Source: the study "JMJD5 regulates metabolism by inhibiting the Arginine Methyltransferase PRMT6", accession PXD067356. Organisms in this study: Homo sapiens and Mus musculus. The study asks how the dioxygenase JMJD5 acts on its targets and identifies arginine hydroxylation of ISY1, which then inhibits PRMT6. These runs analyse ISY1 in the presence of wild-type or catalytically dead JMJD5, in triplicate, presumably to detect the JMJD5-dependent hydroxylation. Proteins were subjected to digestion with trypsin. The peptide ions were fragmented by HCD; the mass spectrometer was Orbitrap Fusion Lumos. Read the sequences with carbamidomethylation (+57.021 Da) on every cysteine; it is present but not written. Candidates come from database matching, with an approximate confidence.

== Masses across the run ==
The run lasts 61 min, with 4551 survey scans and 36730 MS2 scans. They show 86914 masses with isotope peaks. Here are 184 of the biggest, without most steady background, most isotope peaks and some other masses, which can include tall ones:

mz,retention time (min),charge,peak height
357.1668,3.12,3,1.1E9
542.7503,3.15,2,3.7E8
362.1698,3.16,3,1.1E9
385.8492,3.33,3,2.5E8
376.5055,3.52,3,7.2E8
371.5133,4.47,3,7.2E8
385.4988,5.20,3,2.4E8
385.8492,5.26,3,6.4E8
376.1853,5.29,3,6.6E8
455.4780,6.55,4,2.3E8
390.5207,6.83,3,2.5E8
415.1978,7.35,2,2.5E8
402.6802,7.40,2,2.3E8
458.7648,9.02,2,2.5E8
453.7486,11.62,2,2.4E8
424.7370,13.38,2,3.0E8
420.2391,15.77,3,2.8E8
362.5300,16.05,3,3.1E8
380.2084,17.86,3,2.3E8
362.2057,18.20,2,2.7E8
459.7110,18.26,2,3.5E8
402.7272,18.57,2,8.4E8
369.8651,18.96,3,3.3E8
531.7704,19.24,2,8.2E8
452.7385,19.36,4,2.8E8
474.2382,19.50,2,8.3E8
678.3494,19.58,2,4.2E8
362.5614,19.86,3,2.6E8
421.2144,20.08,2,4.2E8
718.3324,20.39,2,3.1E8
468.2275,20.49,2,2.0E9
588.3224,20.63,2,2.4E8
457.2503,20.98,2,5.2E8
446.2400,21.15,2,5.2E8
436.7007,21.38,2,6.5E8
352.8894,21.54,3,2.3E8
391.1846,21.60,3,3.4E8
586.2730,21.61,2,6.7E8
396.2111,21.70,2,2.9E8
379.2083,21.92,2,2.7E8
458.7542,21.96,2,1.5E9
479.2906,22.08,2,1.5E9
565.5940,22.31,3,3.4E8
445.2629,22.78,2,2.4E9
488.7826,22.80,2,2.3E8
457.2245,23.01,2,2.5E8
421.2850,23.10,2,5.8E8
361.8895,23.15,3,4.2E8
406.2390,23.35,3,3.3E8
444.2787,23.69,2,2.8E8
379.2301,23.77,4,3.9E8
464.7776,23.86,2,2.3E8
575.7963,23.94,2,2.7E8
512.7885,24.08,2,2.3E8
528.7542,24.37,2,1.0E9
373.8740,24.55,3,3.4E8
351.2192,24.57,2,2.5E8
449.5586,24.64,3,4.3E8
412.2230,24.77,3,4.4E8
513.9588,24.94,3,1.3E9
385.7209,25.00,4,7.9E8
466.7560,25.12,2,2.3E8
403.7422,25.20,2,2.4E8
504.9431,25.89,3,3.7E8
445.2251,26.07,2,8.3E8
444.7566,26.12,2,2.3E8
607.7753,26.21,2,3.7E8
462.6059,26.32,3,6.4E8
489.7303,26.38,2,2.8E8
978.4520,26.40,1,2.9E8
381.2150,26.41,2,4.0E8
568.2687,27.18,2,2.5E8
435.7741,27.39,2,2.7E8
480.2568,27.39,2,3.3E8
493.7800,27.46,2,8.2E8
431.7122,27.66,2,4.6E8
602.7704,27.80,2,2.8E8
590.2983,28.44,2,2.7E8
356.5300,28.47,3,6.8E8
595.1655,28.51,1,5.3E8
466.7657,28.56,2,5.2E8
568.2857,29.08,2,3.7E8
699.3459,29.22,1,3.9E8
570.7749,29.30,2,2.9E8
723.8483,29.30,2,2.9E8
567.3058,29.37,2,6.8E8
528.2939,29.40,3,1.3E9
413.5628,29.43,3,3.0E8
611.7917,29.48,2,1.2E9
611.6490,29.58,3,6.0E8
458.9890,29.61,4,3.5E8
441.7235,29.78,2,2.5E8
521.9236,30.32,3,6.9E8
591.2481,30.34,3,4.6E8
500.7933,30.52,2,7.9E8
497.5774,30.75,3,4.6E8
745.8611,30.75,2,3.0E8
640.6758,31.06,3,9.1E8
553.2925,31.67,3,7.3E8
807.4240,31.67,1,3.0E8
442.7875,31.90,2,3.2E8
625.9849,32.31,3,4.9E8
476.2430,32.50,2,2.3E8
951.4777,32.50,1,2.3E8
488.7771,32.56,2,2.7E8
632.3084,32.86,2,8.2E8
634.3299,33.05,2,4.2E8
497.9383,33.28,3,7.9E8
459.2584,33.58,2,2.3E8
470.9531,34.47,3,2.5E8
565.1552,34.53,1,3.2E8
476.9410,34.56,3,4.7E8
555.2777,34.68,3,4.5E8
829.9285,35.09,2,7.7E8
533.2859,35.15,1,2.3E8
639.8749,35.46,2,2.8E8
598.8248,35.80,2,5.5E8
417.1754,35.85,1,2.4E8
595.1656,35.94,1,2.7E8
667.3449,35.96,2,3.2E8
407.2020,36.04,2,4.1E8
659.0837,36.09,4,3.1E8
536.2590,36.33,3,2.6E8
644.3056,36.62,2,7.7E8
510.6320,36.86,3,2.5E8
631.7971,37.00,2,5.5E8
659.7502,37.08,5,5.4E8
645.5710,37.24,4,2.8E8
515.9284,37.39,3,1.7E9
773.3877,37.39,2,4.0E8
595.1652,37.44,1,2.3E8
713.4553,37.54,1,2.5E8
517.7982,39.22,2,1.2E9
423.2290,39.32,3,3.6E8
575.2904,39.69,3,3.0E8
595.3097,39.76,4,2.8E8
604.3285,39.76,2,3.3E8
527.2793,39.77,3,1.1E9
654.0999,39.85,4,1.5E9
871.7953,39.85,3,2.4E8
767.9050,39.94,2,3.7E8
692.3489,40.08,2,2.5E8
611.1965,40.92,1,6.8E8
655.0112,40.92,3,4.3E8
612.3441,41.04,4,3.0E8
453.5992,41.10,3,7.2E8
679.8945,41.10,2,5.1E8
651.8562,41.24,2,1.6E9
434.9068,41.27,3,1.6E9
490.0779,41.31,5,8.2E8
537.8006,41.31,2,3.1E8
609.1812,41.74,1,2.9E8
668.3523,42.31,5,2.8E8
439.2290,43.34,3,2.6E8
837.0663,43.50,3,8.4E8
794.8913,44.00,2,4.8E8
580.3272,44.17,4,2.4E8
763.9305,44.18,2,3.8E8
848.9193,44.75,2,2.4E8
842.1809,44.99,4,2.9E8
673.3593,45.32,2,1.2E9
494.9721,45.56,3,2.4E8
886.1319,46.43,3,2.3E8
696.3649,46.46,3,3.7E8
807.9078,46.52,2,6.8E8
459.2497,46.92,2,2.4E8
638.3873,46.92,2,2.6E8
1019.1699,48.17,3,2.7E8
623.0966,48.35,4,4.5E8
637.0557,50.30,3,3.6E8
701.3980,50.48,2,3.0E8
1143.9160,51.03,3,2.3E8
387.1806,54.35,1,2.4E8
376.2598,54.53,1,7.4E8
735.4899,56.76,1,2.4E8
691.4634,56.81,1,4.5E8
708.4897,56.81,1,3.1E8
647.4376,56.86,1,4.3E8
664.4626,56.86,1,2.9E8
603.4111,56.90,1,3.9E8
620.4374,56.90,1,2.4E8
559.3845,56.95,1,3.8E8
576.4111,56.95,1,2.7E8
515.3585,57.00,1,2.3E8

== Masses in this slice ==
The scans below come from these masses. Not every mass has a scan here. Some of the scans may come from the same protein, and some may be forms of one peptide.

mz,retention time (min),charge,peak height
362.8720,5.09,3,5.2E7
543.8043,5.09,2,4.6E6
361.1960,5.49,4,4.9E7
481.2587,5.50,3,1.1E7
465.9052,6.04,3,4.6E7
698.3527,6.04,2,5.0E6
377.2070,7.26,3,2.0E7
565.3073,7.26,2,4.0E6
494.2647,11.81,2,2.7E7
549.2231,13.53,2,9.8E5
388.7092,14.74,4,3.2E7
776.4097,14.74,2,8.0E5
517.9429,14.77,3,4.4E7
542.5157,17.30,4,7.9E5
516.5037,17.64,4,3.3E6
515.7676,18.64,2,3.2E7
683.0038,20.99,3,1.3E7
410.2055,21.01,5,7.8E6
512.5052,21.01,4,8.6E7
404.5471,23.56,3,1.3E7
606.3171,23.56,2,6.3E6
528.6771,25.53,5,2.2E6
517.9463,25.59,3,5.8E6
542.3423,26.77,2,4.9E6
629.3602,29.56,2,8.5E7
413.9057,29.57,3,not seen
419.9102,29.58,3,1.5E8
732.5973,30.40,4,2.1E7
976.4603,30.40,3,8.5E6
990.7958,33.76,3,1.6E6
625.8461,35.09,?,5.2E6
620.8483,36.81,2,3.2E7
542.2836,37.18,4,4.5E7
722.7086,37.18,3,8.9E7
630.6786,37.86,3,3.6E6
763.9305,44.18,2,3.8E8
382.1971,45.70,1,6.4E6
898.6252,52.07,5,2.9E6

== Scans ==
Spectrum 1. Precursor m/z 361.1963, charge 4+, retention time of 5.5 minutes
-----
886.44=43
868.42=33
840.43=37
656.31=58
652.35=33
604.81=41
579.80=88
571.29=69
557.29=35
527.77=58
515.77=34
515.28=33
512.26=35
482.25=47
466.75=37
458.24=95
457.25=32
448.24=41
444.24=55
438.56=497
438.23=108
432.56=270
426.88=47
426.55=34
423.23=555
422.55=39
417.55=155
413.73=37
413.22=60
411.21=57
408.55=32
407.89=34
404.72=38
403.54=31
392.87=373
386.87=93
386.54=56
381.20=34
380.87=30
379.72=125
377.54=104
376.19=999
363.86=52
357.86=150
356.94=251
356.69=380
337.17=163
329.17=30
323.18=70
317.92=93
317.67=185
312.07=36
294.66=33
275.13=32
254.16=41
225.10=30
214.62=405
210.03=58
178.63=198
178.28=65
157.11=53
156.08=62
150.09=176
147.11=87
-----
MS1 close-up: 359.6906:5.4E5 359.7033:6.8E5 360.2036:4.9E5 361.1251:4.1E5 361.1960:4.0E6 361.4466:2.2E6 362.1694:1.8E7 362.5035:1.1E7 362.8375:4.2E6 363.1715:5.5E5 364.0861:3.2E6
Possible peptides: {"RRDTSGLERSHK": "confident"}
Fragment annotation: y1 = 147.11, y7^2 = 413.73, y8^2 = 457.25, b2^2 = 157.11, b3^2 = 214.62, b6^2 = 337.17, b8^2 = 458.24, b9^3 = 357.86, b10^2 = 579.80, b10^3 = 386.87, b11^3 = 432.56, y7-H2O^2 = 404.72, y8-H2O^2 = 448.24, b3-NH3 = 411.21, b4-NH3 = 512.26, b6-NH3 = 656.31, b9-NH3^2 = 527.77, b10-NH3^2 = 571.29, precursor-H2O^4 = 356.69, precursor-NH3^4 = 356.94, internal RSH = 381.20

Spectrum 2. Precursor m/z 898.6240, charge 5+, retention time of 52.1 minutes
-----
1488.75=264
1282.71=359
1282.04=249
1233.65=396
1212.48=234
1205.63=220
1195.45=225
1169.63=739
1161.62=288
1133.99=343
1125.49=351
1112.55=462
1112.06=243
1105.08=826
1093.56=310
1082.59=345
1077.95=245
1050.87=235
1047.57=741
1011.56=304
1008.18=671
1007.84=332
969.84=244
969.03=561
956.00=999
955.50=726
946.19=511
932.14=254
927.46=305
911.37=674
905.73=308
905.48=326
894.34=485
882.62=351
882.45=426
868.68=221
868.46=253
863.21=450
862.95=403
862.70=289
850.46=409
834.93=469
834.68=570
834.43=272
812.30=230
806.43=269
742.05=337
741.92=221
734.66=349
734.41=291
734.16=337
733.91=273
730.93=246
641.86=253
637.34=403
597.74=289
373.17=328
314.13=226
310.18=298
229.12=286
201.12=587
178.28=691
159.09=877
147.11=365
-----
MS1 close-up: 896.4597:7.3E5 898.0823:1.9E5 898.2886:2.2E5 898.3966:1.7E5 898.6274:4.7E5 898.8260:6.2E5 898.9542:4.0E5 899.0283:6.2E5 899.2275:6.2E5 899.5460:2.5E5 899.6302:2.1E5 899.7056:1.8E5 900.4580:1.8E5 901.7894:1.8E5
Possible peptides: {"QEEHQCVWDQQDLADRDIPTDPNSESLISAHDILSWIK": "fairly confident"}
Fragment annotation: y1 = 147.11, y8 = 1011.56, y9 = 1082.59, y10 = 1169.63, y11 = 1282.71, y11^2 = 641.86, y13^2 = 741.92, y17^2 = 955.50, y17^3 = 637.34, y20^2 = 1112.06, y27^3 = 1007.84, b6 = 812.30, b7 = 911.37, b9 = 1212.48, b18^2 = 1133.99, b7-NH3 = 894.34, b9-NH3 = 1195.45, b9-H2O^2 = 597.74, b18-NH3^2 = 1125.49, b21-NH3^2 = 1282.04, internal PTD = 314.13, imm. W = 159.09, y17^2 iso1 = 956.00, y27^3 iso1 = 1008.18

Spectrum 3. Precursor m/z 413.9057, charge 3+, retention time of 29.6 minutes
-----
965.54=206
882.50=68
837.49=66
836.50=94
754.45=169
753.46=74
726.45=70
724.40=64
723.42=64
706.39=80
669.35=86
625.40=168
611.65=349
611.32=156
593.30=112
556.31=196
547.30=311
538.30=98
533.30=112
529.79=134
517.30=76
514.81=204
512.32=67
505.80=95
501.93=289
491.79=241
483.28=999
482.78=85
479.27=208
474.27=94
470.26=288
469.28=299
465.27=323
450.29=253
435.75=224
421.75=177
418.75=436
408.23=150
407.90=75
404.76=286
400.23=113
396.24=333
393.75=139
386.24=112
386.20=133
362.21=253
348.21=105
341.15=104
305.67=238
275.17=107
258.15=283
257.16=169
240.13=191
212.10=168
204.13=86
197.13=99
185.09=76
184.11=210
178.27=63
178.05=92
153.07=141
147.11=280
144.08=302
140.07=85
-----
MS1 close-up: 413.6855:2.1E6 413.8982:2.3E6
Possible peptides: {"QTE[Dehydrated]LRLLEQK": "tentative", "QT[Dehydrated]ELRLLEQK": "doubtful"}
Same sequence; the site is what is uncertain.
Fragment annotation (best match): y1 = 147.11, y2 = 275.17, y4 = 517.30, y6^2 = 393.75, y7^2 = 450.29, y8^2 = 505.80, b3 = 341.15, b5^2 = 305.67, b6 = 723.42, b6^2 = 362.21, b7 = 836.50, b7^2 = 418.75, b8 = 965.54, b8^2 = 483.28, b9^2 = 547.30, y2-H2O = 257.16, y2-NH3 = 258.15, y3-H2O = 386.20, b2-H2O = 212.10, b5-NH3 = 593.30, b6-NH3 = 706.39, b8-H2O^2 = 474.27, b9-H2O^2 = 538.30, precursor-H2O^3 = 407.90, precursor-NH3^3 = 408.23, internal RLLE = 512.32

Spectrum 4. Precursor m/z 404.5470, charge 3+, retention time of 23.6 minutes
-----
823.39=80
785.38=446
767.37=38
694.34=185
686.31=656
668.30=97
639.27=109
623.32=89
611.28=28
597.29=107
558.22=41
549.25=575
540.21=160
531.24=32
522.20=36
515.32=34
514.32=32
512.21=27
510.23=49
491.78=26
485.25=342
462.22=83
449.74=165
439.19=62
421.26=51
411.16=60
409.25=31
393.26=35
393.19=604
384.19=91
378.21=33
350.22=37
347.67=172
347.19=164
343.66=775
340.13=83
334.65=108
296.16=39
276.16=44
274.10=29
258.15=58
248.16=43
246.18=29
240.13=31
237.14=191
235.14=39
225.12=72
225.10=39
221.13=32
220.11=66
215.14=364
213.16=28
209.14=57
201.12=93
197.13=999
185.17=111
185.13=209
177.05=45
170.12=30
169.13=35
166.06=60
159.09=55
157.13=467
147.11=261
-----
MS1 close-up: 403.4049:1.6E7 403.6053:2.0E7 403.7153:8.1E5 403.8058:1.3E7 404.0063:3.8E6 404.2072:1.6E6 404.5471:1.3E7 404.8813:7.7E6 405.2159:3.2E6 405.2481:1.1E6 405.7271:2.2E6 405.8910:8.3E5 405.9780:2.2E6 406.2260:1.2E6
Possible peptides: {"EIAIVHSDAEK": "confident"}
Fragment annotation: y1 = 147.11, y2 = 276.16, y3 = 347.19, y4 = 462.22, y5 = 549.25, y6 = 686.31, y6^2 = 343.66, y7 = 785.38, y7^2 = 393.19, y8^2 = 449.74, y9^2 = 485.25, y2-H2O = 258.15, y5-H2O = 531.24, y6-H2O = 668.30, y6-H2O^2 = 334.65, y7-H2O = 767.37, y7-H2O^2 = 384.19, b2-H2O = 225.12, b3-H2O = 296.16, b4-H2O = 409.25, a2 = 215.14, internal IA-CO = 157.13, internal IA = 185.13, internal IV-CO = 185.17, internal VH-CO = 209.14, internal IV = 213.16, internal HS = 225.10, internal VH = 237.14, internal SDA = 274.10, internal HSD = 340.13, internal IVH = 350.22, internal HSDA = 411.16, internal AIVH = 421.26, internal VHSD = 439.19

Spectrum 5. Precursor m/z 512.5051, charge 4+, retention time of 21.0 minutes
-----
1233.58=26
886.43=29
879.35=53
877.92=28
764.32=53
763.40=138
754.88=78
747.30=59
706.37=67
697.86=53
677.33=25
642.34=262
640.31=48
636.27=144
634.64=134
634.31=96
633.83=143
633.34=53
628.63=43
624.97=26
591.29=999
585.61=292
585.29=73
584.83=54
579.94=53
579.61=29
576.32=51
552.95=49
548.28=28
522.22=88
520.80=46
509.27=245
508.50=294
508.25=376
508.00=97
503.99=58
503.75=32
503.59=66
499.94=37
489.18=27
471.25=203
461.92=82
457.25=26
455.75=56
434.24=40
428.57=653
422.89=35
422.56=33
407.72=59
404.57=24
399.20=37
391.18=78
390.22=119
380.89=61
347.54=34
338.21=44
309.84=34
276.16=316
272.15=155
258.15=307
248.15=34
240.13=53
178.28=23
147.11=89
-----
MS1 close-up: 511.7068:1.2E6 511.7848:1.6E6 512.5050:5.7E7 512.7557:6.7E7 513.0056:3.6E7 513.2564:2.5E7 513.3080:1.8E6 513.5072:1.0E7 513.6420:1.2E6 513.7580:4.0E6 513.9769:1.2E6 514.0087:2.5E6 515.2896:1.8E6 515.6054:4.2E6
Possible peptides: {"ERTRRDLIQDQNMDEK": "confident"}
Fragment annotation: y1 = 147.11, y2 = 276.16, y3 = 391.18, y4 = 522.22, y5 = 636.27, y6 = 764.32, y7 = 879.35, y10 = 1233.58, b6^2 = 407.72, b6^3 = 272.15, b7^3 = 309.84, b8^2 = 520.80, b8^3 = 347.54, b9^2 = 584.83, b9^3 = 390.22, b10^2 = 642.34, b10^3 = 428.57, b11^2 = 706.37, b11^3 = 471.25, b12^2 = 763.40, b12^3 = 509.27, b13^3 = 552.95, b14^2 = 886.43, b14^3 = 591.29, b15^3 = 634.31, y2-H2O = 258.15, y6-NH3 = 747.30, b6-NH3^2 = 399.20, b7-NH3^2 = 455.75, b9-NH3^2 = 576.32, b10-H2O^2 = 633.34, b10-NH3^2 = 633.83, b11-NH3^2 = 697.86, b12-NH3^2 = 754.88, b14-NH3^2 = 877.92, precursor-H2O^4 = 508.00, precursor-NH3^4 = 508.25, internal DQNM = 489.18, precursor-NH3^4 iso1 = 508.50, b15^3 iso1 = 634.64

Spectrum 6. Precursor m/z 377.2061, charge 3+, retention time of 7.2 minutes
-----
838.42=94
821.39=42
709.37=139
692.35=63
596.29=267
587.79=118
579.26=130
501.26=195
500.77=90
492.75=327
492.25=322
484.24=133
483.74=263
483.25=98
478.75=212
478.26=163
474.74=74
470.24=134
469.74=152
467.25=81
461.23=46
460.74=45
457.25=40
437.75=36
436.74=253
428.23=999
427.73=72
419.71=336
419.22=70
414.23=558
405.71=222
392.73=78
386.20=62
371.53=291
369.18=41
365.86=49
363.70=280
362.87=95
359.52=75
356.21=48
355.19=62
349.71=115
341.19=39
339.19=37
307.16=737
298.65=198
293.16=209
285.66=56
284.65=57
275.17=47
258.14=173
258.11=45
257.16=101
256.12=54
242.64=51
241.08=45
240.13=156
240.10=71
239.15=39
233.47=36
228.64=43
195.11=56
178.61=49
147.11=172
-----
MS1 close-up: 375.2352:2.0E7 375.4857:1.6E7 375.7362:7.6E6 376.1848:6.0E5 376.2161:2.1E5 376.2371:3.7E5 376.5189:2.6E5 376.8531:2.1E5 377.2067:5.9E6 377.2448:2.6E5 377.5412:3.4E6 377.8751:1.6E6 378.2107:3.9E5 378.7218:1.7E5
Possible peptides: {"[Carbamyl]-RRQEIEQK": "fairly confident"}
Fragment annotation: y1 = 147.11, y2 = 275.17, b2 = 356.21, b2^2 = 178.61, b3^2 = 242.64, b4^2 = 307.16, b5^2 = 363.70, b6^2 = 428.23, b7^2 = 492.25, y2-H2O = 257.16, y2-NH3 = 258.14, y3-H2O = 386.20, b2-NH3 = 339.19, b3-NH3 = 467.25, b4-NH3 = 596.29, b4-NH3^2 = 298.65, b5-NH3 = 709.37, b5-NH3^2 = 355.19, b6-NH3 = 838.42, b6-H2O^2 = 419.22, b6-NH3^2 = 419.71, b7-H2O^2 = 483.25, b7-NH3^2 = 483.74, precursor-NH3^3 = 371.53, internal QE-H2O = 240.10, internal QE = 258.11

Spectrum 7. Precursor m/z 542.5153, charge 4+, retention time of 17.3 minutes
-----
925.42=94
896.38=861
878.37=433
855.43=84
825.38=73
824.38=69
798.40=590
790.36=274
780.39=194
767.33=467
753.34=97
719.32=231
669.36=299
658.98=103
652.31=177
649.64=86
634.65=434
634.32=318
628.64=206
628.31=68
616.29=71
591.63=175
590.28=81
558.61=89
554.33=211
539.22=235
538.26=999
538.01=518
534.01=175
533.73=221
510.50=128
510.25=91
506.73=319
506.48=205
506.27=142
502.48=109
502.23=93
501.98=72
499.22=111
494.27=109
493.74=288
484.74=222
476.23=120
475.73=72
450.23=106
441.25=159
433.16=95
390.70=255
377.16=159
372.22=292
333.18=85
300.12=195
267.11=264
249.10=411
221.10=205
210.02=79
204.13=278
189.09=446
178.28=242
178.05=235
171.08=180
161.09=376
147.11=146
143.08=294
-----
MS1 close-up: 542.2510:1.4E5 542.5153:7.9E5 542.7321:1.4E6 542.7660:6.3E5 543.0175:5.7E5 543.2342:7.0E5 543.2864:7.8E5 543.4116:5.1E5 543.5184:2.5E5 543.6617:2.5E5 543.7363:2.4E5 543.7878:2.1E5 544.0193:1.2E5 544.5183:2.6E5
Possible peptides: {"EHQVVRNEEQKAEQEEGK": "confident"}
Fragment annotation: y1 = 147.11, y2 = 204.13, y3 = 333.18, y5 = 590.28, y6 = 719.32, y7 = 790.36, y14^3 = 558.61, y15^3 = 591.63, y16^3 = 634.32, y17^4 = 510.25, b2 = 267.11, b2-H2O = 249.10, b3-H2O = 377.16, b4-H2O = 476.23, b10-H2O^2 = 616.29, b13-H2O^2 = 780.39, precursor-H2O^4 = 538.01, precursor-NH3^4 = 538.26, y17^4 iso1 = 510.50, y16^3 iso1 = 634.65

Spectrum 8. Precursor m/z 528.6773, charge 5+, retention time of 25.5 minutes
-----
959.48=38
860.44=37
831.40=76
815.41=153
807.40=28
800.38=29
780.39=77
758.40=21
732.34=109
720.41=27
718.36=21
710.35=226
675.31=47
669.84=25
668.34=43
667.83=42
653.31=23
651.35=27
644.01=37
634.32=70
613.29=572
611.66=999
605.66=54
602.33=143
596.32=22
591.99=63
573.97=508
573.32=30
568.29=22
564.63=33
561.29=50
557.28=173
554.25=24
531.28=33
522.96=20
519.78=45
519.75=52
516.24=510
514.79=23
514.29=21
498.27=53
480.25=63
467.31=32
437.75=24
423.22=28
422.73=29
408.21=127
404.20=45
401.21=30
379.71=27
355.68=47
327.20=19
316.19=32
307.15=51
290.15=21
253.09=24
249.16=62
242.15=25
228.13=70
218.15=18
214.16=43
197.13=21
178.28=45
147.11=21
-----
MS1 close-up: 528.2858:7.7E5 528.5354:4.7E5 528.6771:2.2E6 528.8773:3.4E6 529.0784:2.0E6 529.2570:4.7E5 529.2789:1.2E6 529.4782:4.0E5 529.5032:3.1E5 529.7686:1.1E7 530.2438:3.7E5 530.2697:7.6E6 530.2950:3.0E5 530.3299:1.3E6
Possible peptides: {"DHLRVHSGGPGPGAPRQLPPPPERD": "confident"}
Fragment annotation: y2 = 290.15, y4 = 516.24, y5 = 613.29, y5^2 = 307.15, y6 = 710.35, y6^2 = 355.68, y7 = 807.40, y7^2 = 404.20, y11^2 = 651.35, b2 = 253.09, b6 = 758.40, b6^2 = 379.71, b7^2 = 423.22, b9 = 959.48, b9^2 = 480.25, b11^2 = 557.28, b13^2 = 634.32, b14^2 = 669.84, b15^2 = 718.36, b16^3 = 531.28, b17^2 = 860.44, b17^3 = 573.97, b18^3 = 611.66, b19^3 = 644.01, internal QL-CO = 214.16, internal QL = 242.15

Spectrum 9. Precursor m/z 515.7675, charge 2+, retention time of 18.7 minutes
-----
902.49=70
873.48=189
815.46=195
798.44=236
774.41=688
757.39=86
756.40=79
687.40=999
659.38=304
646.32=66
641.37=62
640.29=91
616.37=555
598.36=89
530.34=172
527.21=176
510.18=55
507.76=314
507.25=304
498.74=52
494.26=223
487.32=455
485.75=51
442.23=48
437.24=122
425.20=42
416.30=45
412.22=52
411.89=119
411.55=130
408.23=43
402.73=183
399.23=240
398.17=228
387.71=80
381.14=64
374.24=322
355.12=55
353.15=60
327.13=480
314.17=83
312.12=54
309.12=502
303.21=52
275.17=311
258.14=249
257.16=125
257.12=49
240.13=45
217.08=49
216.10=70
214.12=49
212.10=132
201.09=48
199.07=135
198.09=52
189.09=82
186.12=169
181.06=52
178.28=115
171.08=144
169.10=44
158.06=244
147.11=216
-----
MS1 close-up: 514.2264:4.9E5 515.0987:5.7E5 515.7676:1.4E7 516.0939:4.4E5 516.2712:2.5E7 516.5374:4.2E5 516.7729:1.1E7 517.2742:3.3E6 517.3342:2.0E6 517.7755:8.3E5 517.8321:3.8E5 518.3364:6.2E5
Possible peptides: {"[Carbamyl]-NVDENIRK": "fairly confident"}
Fragment annotation: y1 = 147.11, y2 = 303.21, y3 = 416.30, y4 = 530.34, y5 = 659.38, y6 = 774.41, y6^2 = 387.71, y7 = 873.48, y7^2 = 437.24, b1 = 158.06, b2 = 257.12, y4-NH3^2 = 257.16, y5-H2O = 641.37, y6-H2O = 756.40, y6-NH3 = 757.39, b3-NH3 = 355.12, precursor-NH3^2 = 507.25, precursor-NH3^2 iso1 = 507.76

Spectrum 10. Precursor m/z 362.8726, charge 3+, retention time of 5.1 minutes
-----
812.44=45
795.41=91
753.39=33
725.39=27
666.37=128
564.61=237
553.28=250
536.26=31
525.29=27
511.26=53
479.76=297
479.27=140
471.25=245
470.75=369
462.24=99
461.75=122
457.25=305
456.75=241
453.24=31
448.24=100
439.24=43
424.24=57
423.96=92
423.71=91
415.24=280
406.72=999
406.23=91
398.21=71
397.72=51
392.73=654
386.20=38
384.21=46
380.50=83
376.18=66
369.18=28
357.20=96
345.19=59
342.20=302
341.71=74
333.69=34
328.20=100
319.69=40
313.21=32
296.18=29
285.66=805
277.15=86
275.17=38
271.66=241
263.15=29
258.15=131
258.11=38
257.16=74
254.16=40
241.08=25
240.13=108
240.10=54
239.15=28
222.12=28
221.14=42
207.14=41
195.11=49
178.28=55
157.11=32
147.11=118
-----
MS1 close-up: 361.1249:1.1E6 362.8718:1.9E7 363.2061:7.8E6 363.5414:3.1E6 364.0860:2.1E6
Relative to scan 6, the neutral mass is about 43.00 Da lighter. Recurring here: that scan's y1 and y2. Moved by the same mass, divided by the ion's charge: that scan's b2 to 313.21, b2^2 to 157.11, b3^2 to 221.14, b4^2 to 285.66, b5^2 to 342.20.
Possible peptides: {"RRQEIEQK": "confident"}
Fragment annotation: y1 = 147.11, y2 = 275.17, b2 = 313.21, b2^2 = 157.11, b3^2 = 221.14, b4^2 = 285.66, b5^2 = 342.20, b6 = 812.44, b6^2 = 406.72, b7^2 = 470.75, y2-H2O = 257.16, y2-NH3 = 258.15, y3-H2O = 386.20, b2-NH3 = 296.18, b3-NH3 = 424.24, b4-NH3 = 553.28, b4-NH3^2 = 277.15, b5-NH3 = 666.37, b5-NH3^2 = 333.69, b6-NH3 = 795.41, b6-H2O^2 = 397.72, b6-NH3^2 = 398.21, b7-H2O^2 = 461.75, b7-NH3^2 = 462.24, precursor-NH3^3 = 357.20, internal QE-H2O = 240.10, internal QE = 258.11

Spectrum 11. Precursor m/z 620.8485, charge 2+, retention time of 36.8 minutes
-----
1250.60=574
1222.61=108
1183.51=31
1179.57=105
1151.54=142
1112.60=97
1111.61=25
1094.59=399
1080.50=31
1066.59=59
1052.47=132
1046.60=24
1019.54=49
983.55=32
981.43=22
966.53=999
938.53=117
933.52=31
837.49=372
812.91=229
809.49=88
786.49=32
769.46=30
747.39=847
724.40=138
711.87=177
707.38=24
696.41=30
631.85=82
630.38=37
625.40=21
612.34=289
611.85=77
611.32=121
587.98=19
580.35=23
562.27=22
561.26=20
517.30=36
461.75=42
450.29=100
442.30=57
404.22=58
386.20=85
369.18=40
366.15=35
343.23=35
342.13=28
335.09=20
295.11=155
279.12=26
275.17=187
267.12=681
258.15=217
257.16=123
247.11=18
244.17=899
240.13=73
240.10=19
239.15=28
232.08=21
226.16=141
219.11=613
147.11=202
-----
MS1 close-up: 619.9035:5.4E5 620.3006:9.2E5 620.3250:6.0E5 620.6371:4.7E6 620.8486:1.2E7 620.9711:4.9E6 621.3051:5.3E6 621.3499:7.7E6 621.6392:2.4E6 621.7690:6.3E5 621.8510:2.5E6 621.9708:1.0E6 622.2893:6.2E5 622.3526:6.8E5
Possible peptides: {"[Gln->pyro-Glu]-QTELRLLEQK": "confident"}
Fragment annotation: y1 = 147.11, y2 = 275.17, y3 = 404.22, y4 = 517.30, y5 = 630.38, y6 = 786.49, y7^2 = 450.29, b3 = 342.13, b5 = 611.32, b6 = 724.40, b7 = 837.49, b8 = 966.53, b9 = 1094.59, y2-H2O = 257.16, y2-NH3 = 258.15, y3-H2O = 386.20, y6-NH3 = 769.46, b6-NH3 = 707.38, a6 = 696.41, a7 = 809.49, a8 = 938.53, a9 = 1066.59, precursor-H2O^2 = 611.85, precursor-NH3^2 = 612.34

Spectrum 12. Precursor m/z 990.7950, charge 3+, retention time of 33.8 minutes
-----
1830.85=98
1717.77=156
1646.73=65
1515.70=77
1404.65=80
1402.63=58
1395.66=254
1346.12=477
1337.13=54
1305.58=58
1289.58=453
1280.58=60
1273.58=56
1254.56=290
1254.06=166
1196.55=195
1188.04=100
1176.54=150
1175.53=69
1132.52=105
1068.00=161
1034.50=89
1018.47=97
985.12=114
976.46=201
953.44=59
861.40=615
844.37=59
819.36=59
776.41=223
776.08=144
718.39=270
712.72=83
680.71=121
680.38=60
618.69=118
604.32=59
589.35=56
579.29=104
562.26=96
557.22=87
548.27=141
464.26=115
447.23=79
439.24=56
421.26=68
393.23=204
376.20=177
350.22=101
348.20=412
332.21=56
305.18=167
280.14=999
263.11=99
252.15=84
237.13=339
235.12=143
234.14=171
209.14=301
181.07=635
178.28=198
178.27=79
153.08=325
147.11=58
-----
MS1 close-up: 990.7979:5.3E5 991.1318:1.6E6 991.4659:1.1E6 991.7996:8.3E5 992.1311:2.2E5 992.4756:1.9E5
Possible peptides: {"[Carbamyl]-HVIADQEVMETNRVESVEPSENEASK": "fairly confident"}
Fragment annotation: y1 = 147.11, y2 = 234.14, y3 = 305.18, y5 = 548.27, y8 = 861.40, y11 = 1176.54, y12 = 1305.58, y13 = 1404.65, y18^2 = 1018.47, y19^2 = 1068.00, y20^2 = 1132.52, y21^2 = 1196.55, y22^2 = 1254.06, y23^2 = 1289.58, y24^2 = 1346.12, y25^2 = 1395.66, b1 = 181.07, b2 = 280.14, b3 = 393.23, b4 = 464.26, b5 = 579.29, y8-NH3 = 844.37, y21-NH3^2 = 1188.04, y23-H2O^2 = 1280.58, y24-H2O^2 = 1337.13, b7-NH3 = 819.36, a1 = 153.08, a2 = 252.15, precursor-NH3^3 = 985.12, internal PSENE = 557.22, y22^2 iso1 = 1254.56

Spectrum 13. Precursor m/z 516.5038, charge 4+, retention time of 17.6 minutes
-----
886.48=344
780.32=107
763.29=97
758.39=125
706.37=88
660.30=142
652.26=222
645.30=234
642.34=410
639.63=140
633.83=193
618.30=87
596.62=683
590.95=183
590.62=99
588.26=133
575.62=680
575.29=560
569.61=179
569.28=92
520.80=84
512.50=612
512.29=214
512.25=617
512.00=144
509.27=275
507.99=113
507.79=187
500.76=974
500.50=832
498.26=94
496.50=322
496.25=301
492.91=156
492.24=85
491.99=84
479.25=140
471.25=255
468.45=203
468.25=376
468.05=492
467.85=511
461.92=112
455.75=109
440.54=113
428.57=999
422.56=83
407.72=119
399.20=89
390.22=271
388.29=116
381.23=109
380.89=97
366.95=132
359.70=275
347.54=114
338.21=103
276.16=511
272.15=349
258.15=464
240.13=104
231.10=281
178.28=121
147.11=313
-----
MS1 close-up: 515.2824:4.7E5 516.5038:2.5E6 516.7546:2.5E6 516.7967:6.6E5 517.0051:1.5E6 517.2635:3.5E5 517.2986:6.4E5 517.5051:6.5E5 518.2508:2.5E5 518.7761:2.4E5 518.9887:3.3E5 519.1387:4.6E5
Compared with scan 5, this peptide measures about 15.99 Da heavier. The peaks in common include that scan's b9^3, b10^2, b10^3, b11^2, b11^3, b12^3, y1 and y2. Moved by the same mass, divided by the ion's charge: scan 5's b14^3 to 596.62, b15^3 to 639.63, y5 to 652.26, y6 to 780.32.
Possible peptides: {"ERTRRDLIQDQNM[Oxidation]DEK": "confident"}
Fragment annotation: y1 = 147.11, y2 = 276.16, y5 = 652.26, y6 = 780.32, b6^2 = 407.72, b6^3 = 272.15, b8^2 = 520.80, b8^3 = 347.54, b9^3 = 390.22, b10^2 = 642.34, b10^3 = 428.57, b11^2 = 706.37, b11^3 = 471.25, b12^3 = 509.27, b14^3 = 596.62, b15^3 = 639.63, y2-H2O = 258.15, y5-CH4SO = 588.26, y6-NH3 = 763.29, b6-NH3^2 = 399.20, b7-NH3^2 = 455.75, b8-NH3^2 = 512.29, b10-NH3^2 = 633.83, precursor-CH4SO^4 = 500.50, precursor-H2O^4 = 512.00, precursor-NH3^4 = 512.25, precursor-CH4SO^4 iso1 = 500.76, precursor-NH3^4 iso1 = 512.50

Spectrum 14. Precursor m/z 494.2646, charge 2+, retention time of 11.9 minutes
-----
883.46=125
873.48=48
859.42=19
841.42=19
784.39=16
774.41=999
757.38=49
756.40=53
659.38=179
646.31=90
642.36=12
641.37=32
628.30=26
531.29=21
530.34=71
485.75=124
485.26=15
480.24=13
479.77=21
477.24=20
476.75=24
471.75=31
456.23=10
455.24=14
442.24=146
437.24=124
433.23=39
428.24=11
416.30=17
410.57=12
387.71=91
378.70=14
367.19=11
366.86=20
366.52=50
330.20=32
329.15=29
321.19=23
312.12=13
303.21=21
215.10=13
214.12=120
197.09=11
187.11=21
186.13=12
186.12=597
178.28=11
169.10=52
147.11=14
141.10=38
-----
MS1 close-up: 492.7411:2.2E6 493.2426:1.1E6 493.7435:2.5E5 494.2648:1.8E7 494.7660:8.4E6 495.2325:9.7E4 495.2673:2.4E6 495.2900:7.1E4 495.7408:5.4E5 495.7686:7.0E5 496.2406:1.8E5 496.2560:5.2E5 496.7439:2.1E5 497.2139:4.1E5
Compared with scan 9, this peptide measures about 43.01 Da lighter. The peaks in common include scan 9's y2, y3, y4, y5, y6, y6^2, y7 and y7^2. Moved by the same mass: scan 9's b2 to 214.12.
Possible peptides: {"NVDENIRK": "confident"}
Fragment annotation: y1 = 147.11, y2 = 303.21, y3 = 416.30, y4 = 530.34, y5 = 659.38, y5^2 = 330.20, y6 = 774.41, y6^2 = 387.71, y7 = 873.48, y7^2 = 437.24, b2 = 214.12, b3 = 329.15, b7 = 841.42, y5-H2O = 641.37, y5-NH3 = 642.36, y5-H2O^2 = 321.19, y6-H2O = 756.40, y6-NH3 = 757.38, y6-H2O^2 = 378.70, y7-H2O^2 = 428.24, b2-NH3 = 197.09, b3-NH3 = 312.12, a2 = 186.12, precursor-H2O^2 = 485.26, precursor-NH3^2 = 485.75, internal VD-CO = 187.11, internal VD = 215.10

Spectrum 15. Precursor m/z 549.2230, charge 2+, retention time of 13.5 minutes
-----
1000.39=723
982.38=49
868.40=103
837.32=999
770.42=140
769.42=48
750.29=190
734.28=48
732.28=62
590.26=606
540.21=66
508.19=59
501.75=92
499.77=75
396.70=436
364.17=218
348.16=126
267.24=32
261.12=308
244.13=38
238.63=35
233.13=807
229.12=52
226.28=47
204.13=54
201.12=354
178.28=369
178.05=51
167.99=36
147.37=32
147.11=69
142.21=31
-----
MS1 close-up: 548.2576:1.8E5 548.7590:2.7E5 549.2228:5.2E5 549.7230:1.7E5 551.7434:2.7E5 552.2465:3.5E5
Possible peptides: {"PYSCPECGK": "confident"}
Fragment annotation: y1 = 147.11, y2 = 204.13, y3 = 364.17, y5 = 590.26, y6 = 750.29, y7 = 837.32, y8 = 1000.39, b2 = 261.12, b3 = 348.16, b4 = 508.19, b6 = 734.28, y6-H2O = 732.28, y8-H2O = 982.38, a2 = 233.13, precursor-H2O^2 = 540.21

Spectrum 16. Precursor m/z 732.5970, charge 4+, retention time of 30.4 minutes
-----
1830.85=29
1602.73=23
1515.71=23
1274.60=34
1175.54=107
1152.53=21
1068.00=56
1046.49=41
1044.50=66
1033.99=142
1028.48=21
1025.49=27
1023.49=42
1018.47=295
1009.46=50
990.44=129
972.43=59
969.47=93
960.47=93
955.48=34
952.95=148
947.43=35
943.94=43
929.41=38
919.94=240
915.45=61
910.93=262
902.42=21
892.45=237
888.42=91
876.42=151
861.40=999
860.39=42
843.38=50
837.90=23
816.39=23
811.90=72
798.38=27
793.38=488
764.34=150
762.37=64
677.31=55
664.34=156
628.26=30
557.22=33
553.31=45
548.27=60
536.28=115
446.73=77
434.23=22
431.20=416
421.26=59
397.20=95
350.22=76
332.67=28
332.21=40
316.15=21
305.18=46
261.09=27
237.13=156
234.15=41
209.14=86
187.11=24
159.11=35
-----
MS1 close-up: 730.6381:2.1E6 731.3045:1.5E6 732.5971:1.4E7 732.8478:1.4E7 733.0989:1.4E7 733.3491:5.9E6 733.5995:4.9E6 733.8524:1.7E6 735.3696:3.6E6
Relative to scan 12, the neutral mass is about 43.00 Da lighter. The peaks in common include scan 12's y2, y3, y5, y8, y18^2 and y19^2. Moved by the same mass: that scan's b2 to 237.13, b3 to 350.22, b4 to 421.26, b5 to 536.28.
Possible peptides: {"HVIADQEVMETNRVESVEPSENEASK": "confident"}
Fragment annotation: y2 = 234.15, y3 = 305.18, y4 = 434.23, y5 = 548.27, y6 = 677.31, y7 = 764.34, y8 = 861.40, y8^2 = 431.20, y9 = 990.44, y15^2 = 837.90, y16^2 = 888.42, y17^2 = 952.95, y18^2 = 1018.47, y19^2 = 1068.00, b2 = 237.13, b3 = 350.22, b4 = 421.26, b5 = 536.28, b6 = 664.34, b6^2 = 332.67, b7 = 793.38, b7^2 = 397.20, b8 = 892.45, b8^2 = 446.73, b9 = 1023.49, b10 = 1152.53, b13^2 = 762.37, b14^2 = 811.90, b15^2 = 876.42, b16^2 = 919.94, b17^2 = 969.47, b18^2 = 1033.99, y8-H2O = 843.38, y9-H2O = 972.43, y17-H2O^2 = 943.94, y18-H2O^2 = 1009.46, b3-H2O = 332.21, b16-H2O^2 = 910.93, b17-H2O^2 = 960.47, b18-NH3^2 = 1025.49, a2 = 209.14, internal SV-CO = 159.11, internal SV = 187.11, internal ME = 261.09, internal VES = 316.15, internal PSENE = 557.22, internal PSENEA = 628.26

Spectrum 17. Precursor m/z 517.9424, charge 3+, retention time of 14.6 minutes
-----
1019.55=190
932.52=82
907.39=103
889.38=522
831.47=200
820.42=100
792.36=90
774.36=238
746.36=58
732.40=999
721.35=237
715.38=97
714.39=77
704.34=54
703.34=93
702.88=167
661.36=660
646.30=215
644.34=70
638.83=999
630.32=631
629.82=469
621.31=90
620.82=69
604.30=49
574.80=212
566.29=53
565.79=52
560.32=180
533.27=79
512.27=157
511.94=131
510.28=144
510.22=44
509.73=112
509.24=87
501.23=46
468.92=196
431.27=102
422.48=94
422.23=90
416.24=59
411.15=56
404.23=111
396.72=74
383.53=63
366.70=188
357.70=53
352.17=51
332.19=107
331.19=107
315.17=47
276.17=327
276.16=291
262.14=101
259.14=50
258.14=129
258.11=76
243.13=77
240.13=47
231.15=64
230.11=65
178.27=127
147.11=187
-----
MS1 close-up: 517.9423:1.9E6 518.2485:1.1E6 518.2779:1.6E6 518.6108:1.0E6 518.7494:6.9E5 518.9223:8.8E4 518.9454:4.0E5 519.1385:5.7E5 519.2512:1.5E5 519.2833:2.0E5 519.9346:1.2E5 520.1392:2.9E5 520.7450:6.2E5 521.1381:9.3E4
Possible peptides: {"FKQESTVATERQK": "confident"}
Fragment annotation: y1 = 147.11, y3 = 431.27, y4 = 560.32, y5 = 661.36, y5^2 = 331.19, y6 = 732.40, y6^2 = 366.70, y7 = 831.47, y7^2 = 416.24, y8 = 932.52, y9 = 1019.55, y9^2 = 510.28, y10^2 = 574.80, y11^2 = 638.83, y12^2 = 702.88, y12^3 = 468.92, b2 = 276.17, b3 = 404.23, b4 = 533.27, b6 = 721.35, b7 = 820.42, y2-NH3 = 258.14, y5-NH3 = 644.34, y6-H2O = 714.39, y6-NH3 = 715.38, y6-H2O^2 = 357.70, y10-H2O^2 = 565.79, y11-H2O^2 = 629.82, b2-NH3 = 259.14, b6-H2O^2 = 352.17, b11-H2O^2 = 630.32, precursor-H2O^3 = 511.94, precursor-NH3^3 = 512.27, internal QE-CO = 230.11, internal QE = 258.11, y10-H2O^2 iso1 = 566.29

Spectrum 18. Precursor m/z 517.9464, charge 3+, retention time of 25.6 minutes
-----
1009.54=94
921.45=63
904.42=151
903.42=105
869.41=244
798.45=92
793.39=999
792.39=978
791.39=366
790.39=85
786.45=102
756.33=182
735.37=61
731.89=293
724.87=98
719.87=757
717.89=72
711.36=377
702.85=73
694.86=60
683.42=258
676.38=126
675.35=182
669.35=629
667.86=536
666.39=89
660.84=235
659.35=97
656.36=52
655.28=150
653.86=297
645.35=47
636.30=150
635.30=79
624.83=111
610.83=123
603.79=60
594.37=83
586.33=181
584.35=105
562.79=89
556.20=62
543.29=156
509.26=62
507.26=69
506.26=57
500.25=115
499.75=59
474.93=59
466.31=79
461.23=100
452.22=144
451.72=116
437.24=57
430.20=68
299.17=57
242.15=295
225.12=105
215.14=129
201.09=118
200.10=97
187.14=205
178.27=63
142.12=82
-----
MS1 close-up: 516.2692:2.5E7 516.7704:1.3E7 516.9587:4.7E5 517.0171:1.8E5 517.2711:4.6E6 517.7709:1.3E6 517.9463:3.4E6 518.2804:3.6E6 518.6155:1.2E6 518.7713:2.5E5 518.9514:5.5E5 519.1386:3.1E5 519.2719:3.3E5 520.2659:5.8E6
Possible peptides: {"LTGRDPNDVRPIQA": "confident"}
Fragment annotation: y5 = 584.35, y6 = 683.42, y7 = 798.45, y9 = 1009.54, y12^2 = 669.35, y13^2 = 719.87, b2 = 215.14, b5 = 543.29, b8 = 869.41, b10^2 = 562.79, b12^2 = 667.86, b13^2 = 731.89, y2-H2O = 200.10, y2-NH3 = 201.09, y6-NH3 = 666.39, y12-NH3^2 = 660.84, y13-NH3^2 = 711.36, b12-NH3^2 = 659.35, a2 = 187.14, internal TGRD = 430.20, internal VRPI = 466.31

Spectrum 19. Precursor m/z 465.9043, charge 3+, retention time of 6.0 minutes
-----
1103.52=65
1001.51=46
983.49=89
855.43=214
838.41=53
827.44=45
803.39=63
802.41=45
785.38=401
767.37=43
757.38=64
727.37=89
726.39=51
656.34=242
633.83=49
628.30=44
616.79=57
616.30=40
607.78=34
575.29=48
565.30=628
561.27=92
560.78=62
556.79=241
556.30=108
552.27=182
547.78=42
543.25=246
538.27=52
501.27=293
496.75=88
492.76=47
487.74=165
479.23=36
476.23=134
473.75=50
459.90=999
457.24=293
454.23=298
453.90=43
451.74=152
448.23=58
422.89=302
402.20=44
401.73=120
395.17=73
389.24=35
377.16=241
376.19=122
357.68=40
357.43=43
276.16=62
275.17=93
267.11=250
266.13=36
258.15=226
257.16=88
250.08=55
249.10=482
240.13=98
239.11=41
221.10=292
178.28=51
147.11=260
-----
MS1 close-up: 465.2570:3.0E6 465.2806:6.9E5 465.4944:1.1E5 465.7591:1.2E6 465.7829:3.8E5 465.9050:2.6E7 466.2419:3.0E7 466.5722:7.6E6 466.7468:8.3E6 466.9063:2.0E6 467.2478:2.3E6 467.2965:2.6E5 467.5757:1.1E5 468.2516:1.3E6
Possible peptides: {"EHQVVRNEEQK": "confident"}
Fragment annotation: y1 = 147.11, y2 = 275.17, y6^2 = 402.20, y7^2 = 451.74, y8^2 = 501.27, y9^2 = 565.30, y10^2 = 633.83, y10^3 = 422.89, b2 = 267.11, b3 = 395.17, b8^2 = 496.75, b9^2 = 561.27, y2-H2O = 257.16, y2-NH3 = 258.15, y8-NH3^2 = 492.76, y9-H2O^2 = 556.30, y9-NH3^2 = 556.79, b2-H2O = 249.10, b3-H2O = 377.16, b4-H2O = 476.23, b5-H2O = 575.29, b8-H2O^2 = 487.74, b9-H2O = 1103.52, b9-H2O^2 = 552.27, b10-H2O^2 = 616.30, b10-NH3^2 = 616.79, a2 = 239.11, precursor-H2O^3 = 459.90, internal HQ = 266.13

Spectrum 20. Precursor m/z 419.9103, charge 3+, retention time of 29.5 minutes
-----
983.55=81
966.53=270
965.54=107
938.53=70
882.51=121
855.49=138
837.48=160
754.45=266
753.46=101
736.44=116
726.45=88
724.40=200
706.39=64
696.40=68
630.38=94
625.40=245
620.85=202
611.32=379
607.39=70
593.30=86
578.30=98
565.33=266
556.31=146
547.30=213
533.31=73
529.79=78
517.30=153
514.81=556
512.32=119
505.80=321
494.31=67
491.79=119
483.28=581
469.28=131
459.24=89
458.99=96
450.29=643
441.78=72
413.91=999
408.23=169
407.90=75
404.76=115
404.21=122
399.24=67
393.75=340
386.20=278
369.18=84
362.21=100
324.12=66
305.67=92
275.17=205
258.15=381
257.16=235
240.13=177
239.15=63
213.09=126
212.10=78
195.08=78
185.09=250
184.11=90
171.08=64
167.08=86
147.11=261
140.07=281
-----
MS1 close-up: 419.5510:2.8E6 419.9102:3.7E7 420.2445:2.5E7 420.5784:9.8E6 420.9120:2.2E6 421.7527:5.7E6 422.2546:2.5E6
Relative to scan 11, the neutral mass is about 17.03 Da heavier. Recurring here: that scan's y1, y2, y3, y4, y5 and y7^2. Shifted by that mass: that scan's b8 to 983.55.
Possible peptides: {"QTELRLLEQK": "confident"}
Fragment annotation: y1 = 147.11, y2 = 275.17, y3 = 404.21, y4 = 517.30, y5 = 630.38, y6^2 = 393.75, y7^2 = 450.29, y8^2 = 514.81, y9^2 = 565.33, b8 = 983.55, b9^2 = 556.31, y2-H2O = 257.16, y2-NH3 = 258.15, y3-H2O = 386.20, y7-NH3^2 = 441.78, y8-H2O^2 = 505.80, b2-H2O = 212.10, b2-NH3 = 213.09, b5-NH3 = 611.32, b5-H2O^2 = 305.67, b6-NH3 = 724.40, b6-H2O^2 = 362.21, b7-NH3 = 837.48, b8-H2O = 965.54, b8-NH3 = 966.53, b8-H2O^2 = 483.28, b9-H2O^2 = 547.30, precursor-H2O^3 = 413.91, internal ELR = 399.24, internal ELRL = 512.32

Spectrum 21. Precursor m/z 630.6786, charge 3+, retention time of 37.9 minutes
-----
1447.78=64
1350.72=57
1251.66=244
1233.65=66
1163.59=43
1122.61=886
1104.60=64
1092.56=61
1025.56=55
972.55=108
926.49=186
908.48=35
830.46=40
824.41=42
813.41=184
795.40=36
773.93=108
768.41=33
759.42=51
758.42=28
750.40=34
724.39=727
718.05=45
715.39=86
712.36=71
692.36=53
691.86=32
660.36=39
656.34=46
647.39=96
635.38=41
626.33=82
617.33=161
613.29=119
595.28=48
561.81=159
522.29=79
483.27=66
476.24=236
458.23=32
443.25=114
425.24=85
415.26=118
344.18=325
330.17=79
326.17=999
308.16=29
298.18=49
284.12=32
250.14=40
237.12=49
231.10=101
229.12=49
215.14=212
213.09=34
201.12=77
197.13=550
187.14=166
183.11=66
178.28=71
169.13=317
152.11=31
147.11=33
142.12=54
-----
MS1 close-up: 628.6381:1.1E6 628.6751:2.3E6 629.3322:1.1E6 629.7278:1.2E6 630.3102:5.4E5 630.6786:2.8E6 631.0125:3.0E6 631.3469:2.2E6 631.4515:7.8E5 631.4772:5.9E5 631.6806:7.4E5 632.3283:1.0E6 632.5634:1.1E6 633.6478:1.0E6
Possible peptides: {"LTEVPVEPVLTVHP[Oxidation]ESK": "tentative"}
Fragment annotation: y1 = 147.11, y4 = 476.24, y5 = 613.29, y6 = 712.36, y7 = 813.41, y8 = 926.49, y9 = 1025.56, y10 = 1122.61, y10^2 = 561.81, y11 = 1251.66, y11^2 = 626.33, y12 = 1350.72, y13 = 1447.78, y13^2 = 724.39, y14^2 = 773.93, b2 = 215.14, b3 = 344.18, b4 = 443.25, b7 = 768.41, y4-H2O = 458.23, y5-H2O = 595.28, y7-H2O = 795.40, y8-H2O = 908.48, y10-H2O = 1104.60, y11-H2O = 1233.65, y11-H2O^2 = 617.33, y13-H2O^2 = 715.39, b2-H2O = 197.13, b3-H2O = 326.17, b4-H2O = 425.24, b5-H2O = 522.29, b7-H2O = 750.40, a2 = 187.14, a4 = 415.26, internal TV-H2O = 183.11, internal TV = 201.12, internal TE-H2O = 213.09, internal EV = 229.12, internal TE = 231.10, internal TEV = 330.17, internal PVEPVL = 635.38, internal PVLTVH = 647.39

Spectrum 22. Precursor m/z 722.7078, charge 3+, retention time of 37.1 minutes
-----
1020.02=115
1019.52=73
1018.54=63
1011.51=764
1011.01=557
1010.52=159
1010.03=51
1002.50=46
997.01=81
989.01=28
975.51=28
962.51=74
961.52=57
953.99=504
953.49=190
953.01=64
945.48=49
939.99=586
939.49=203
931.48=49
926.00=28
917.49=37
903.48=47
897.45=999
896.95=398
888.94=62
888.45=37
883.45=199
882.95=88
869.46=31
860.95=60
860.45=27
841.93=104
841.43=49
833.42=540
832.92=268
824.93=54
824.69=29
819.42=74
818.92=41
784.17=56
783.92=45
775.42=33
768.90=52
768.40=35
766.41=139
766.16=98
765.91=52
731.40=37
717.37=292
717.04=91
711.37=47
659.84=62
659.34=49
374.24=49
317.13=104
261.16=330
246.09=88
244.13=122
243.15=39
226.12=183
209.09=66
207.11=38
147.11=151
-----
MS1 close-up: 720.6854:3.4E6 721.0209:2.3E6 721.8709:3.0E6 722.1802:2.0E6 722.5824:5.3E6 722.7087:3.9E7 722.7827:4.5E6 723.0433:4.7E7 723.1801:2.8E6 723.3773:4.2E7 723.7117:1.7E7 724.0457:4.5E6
Possible peptides: {"MNALFEGRRIEFAEQINK": "fairly confident"}
Fragment annotation: y1 = 147.11, y2 = 261.16, y3 = 374.24, b2 = 246.09, b3 = 317.13, b11^2 = 659.34, b13^2 = 768.40, b14^2 = 832.92, b15^2 = 896.95, b16^2 = 953.49, b17^2 = 1010.52, y2-H2O = 243.15, y2-NH3 = 244.13, y14-NH3^2 = 860.45, precursor-NH3^3 = 717.04, b11^2 iso1 = 659.84, b13^2 iso1 = 768.90

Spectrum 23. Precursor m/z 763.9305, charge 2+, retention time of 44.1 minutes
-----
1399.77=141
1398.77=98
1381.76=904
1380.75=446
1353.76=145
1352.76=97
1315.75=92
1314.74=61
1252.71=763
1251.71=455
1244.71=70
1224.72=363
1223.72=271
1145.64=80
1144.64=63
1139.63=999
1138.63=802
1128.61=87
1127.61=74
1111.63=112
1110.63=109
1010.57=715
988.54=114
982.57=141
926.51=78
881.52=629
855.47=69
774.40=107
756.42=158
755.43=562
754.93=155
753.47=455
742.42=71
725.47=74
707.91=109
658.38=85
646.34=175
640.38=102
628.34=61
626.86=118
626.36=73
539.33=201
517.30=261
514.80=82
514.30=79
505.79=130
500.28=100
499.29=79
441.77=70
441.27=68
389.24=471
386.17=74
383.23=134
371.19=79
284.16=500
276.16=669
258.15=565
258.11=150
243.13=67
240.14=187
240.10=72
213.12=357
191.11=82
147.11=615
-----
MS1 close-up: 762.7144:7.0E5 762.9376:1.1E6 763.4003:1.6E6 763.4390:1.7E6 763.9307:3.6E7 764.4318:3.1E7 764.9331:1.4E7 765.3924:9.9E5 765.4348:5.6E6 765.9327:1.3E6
Possible peptides: {"[Acetyl]-AVAVRTLQEQLEK": "confident"}
Fragment annotation: y1 = 147.11, y2 = 276.16, y3 = 389.24, y4 = 517.30, y5 = 646.34, y6 = 774.40, y8 = 988.54, y9 = 1144.64, y11 = 1314.74, b2 = 213.12, b3 = 284.16, b4 = 383.23, b5 = 539.33, b6 = 640.38, b7 = 753.47, b8 = 881.52, b8^2 = 441.27, b9 = 1010.57, b9^2 = 505.79, b10 = 1138.63, b11 = 1251.71, b11^2 = 626.36, b12 = 1380.75, y2-H2O = 258.15, y4-H2O = 499.29, y4-NH3 = 500.28, y5-H2O = 628.34, y9-NH3 = 1127.61, a7 = 725.47, a9 = 982.57, a10 = 1110.63, a11 = 1223.72, a12 = 1352.76, precursor-H2O^2 = 754.93, internal QE-H2O = 240.10, internal LE = 243.13, internal QE = 258.11, internal LQE = 371.19, internal QEQ = 386.17, b8^2 iso1 = 441.77, a10 iso1 = 1111.63, y9-NH3 iso1 = 1128.61, b10 iso1 = 1139.63, y9 iso1 = 1145.64, a11 iso1 = 1224.72, y11 iso1 = 1315.75, a12 iso1 = 1353.76

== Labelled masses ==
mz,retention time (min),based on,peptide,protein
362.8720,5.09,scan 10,RRQEIEQK,PNN
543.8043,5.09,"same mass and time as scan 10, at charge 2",RRQEIEQK,PNN
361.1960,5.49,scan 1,RRDTSGLERSHK,PNN
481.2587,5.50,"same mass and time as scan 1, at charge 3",RRDTSGLERSHK,PNN
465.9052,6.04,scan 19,EHQVVRNEEQK,PNN
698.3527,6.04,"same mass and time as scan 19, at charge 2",EHQVVRNEEQK,PNN
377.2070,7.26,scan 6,[Carbamyl]-RRQEIEQK,PNN
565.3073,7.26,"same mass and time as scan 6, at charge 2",[Carbamyl]-RRQEIEQK,PNN
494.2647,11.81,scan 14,NVDENIRK,PNN
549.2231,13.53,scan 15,PYSCPECGK,ZNF282 (or a close relative)
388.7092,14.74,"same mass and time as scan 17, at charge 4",FKQESTVATERQK,PNN
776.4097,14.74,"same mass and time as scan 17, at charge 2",FKQESTVATERQK,PNN
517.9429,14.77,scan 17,FKQESTVATERQK,PNN
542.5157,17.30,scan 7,EHQVVRNEEQKAEQEEGK,PNN
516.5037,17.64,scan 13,ERTRRDLIQDQNM[Oxidation]DEK,PNN
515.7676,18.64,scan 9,[Carbamyl]-NVDENIRK,PNN
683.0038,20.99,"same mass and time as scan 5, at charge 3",ERTRRDLIQDQNMDEK,PNN
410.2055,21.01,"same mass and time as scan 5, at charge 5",ERTRRDLIQDQNMDEK,PNN
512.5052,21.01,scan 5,ERTRRDLIQDQNMDEK,PNN
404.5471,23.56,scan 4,EIAIVHSDAEK,PNN
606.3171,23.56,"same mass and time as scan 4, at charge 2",EIAIVHSDAEK,PNN
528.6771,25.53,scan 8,DHLRVHSGGPGPGAPRQLPPPPERD,ZNF282
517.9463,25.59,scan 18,LTGRDPNDVRPIQA,PNN
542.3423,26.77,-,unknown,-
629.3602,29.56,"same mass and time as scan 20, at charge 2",QTELRLLEQK,PNN
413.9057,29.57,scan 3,QTE[Dehydrated]LRLLEQK (site uncertain),PNN
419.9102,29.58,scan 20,QTELRLLEQK,PNN
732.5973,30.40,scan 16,HVIADQEVMETNRVESVEPSENEASK,PNN
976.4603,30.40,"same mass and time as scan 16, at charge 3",HVIADQEVMETNRVESVEPSENEASK,PNN
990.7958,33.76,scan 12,[Carbamyl]-HVIADQEVMETNRVESVEPSENEASK,PNN
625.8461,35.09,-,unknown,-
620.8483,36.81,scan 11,[Gln->pyro-Glu]-QTELRLLEQK,PNN
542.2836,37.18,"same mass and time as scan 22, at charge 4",MNALFEGRRIEFAEQINK,PNN
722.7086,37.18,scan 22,MNALFEGRRIEFAEQINK,PNN
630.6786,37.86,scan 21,LTEVPVEPVLTVHP[Oxidation]ESK (uncertain),"PNN, if the peptide is right"
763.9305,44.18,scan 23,[Acetyl]-AVAVRTLQEQLEK,PNN
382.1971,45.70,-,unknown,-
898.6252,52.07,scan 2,QEEHQCVWDQQDLADRDIPTDPNSESLISAHDILSWIK,ZNF282

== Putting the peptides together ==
- Scans 1, 3, 4, 5, 6, 7, 9, 10, 11, 12, 13, 14, 16, 17, 18, 19, 20, 22 and 23: 13 peptides of Pinin (PNN, Q9H307). These scans cover residues 2-14, 21-42, 122-137, 156-176, 203-212, 263-280, 294-311, 341-351, 398-423 and 654-665 of its 717 residues. Scan 21 may belong here too.
- Scans 2, 8 and 15: 3 peptides of Zinc finger protein 282 (ZNF282, Q9UDV7). These scans cover residues 332-369, 517-525 and 647-671 of its 671 residues. 1 of the peptides could also come from a close relative.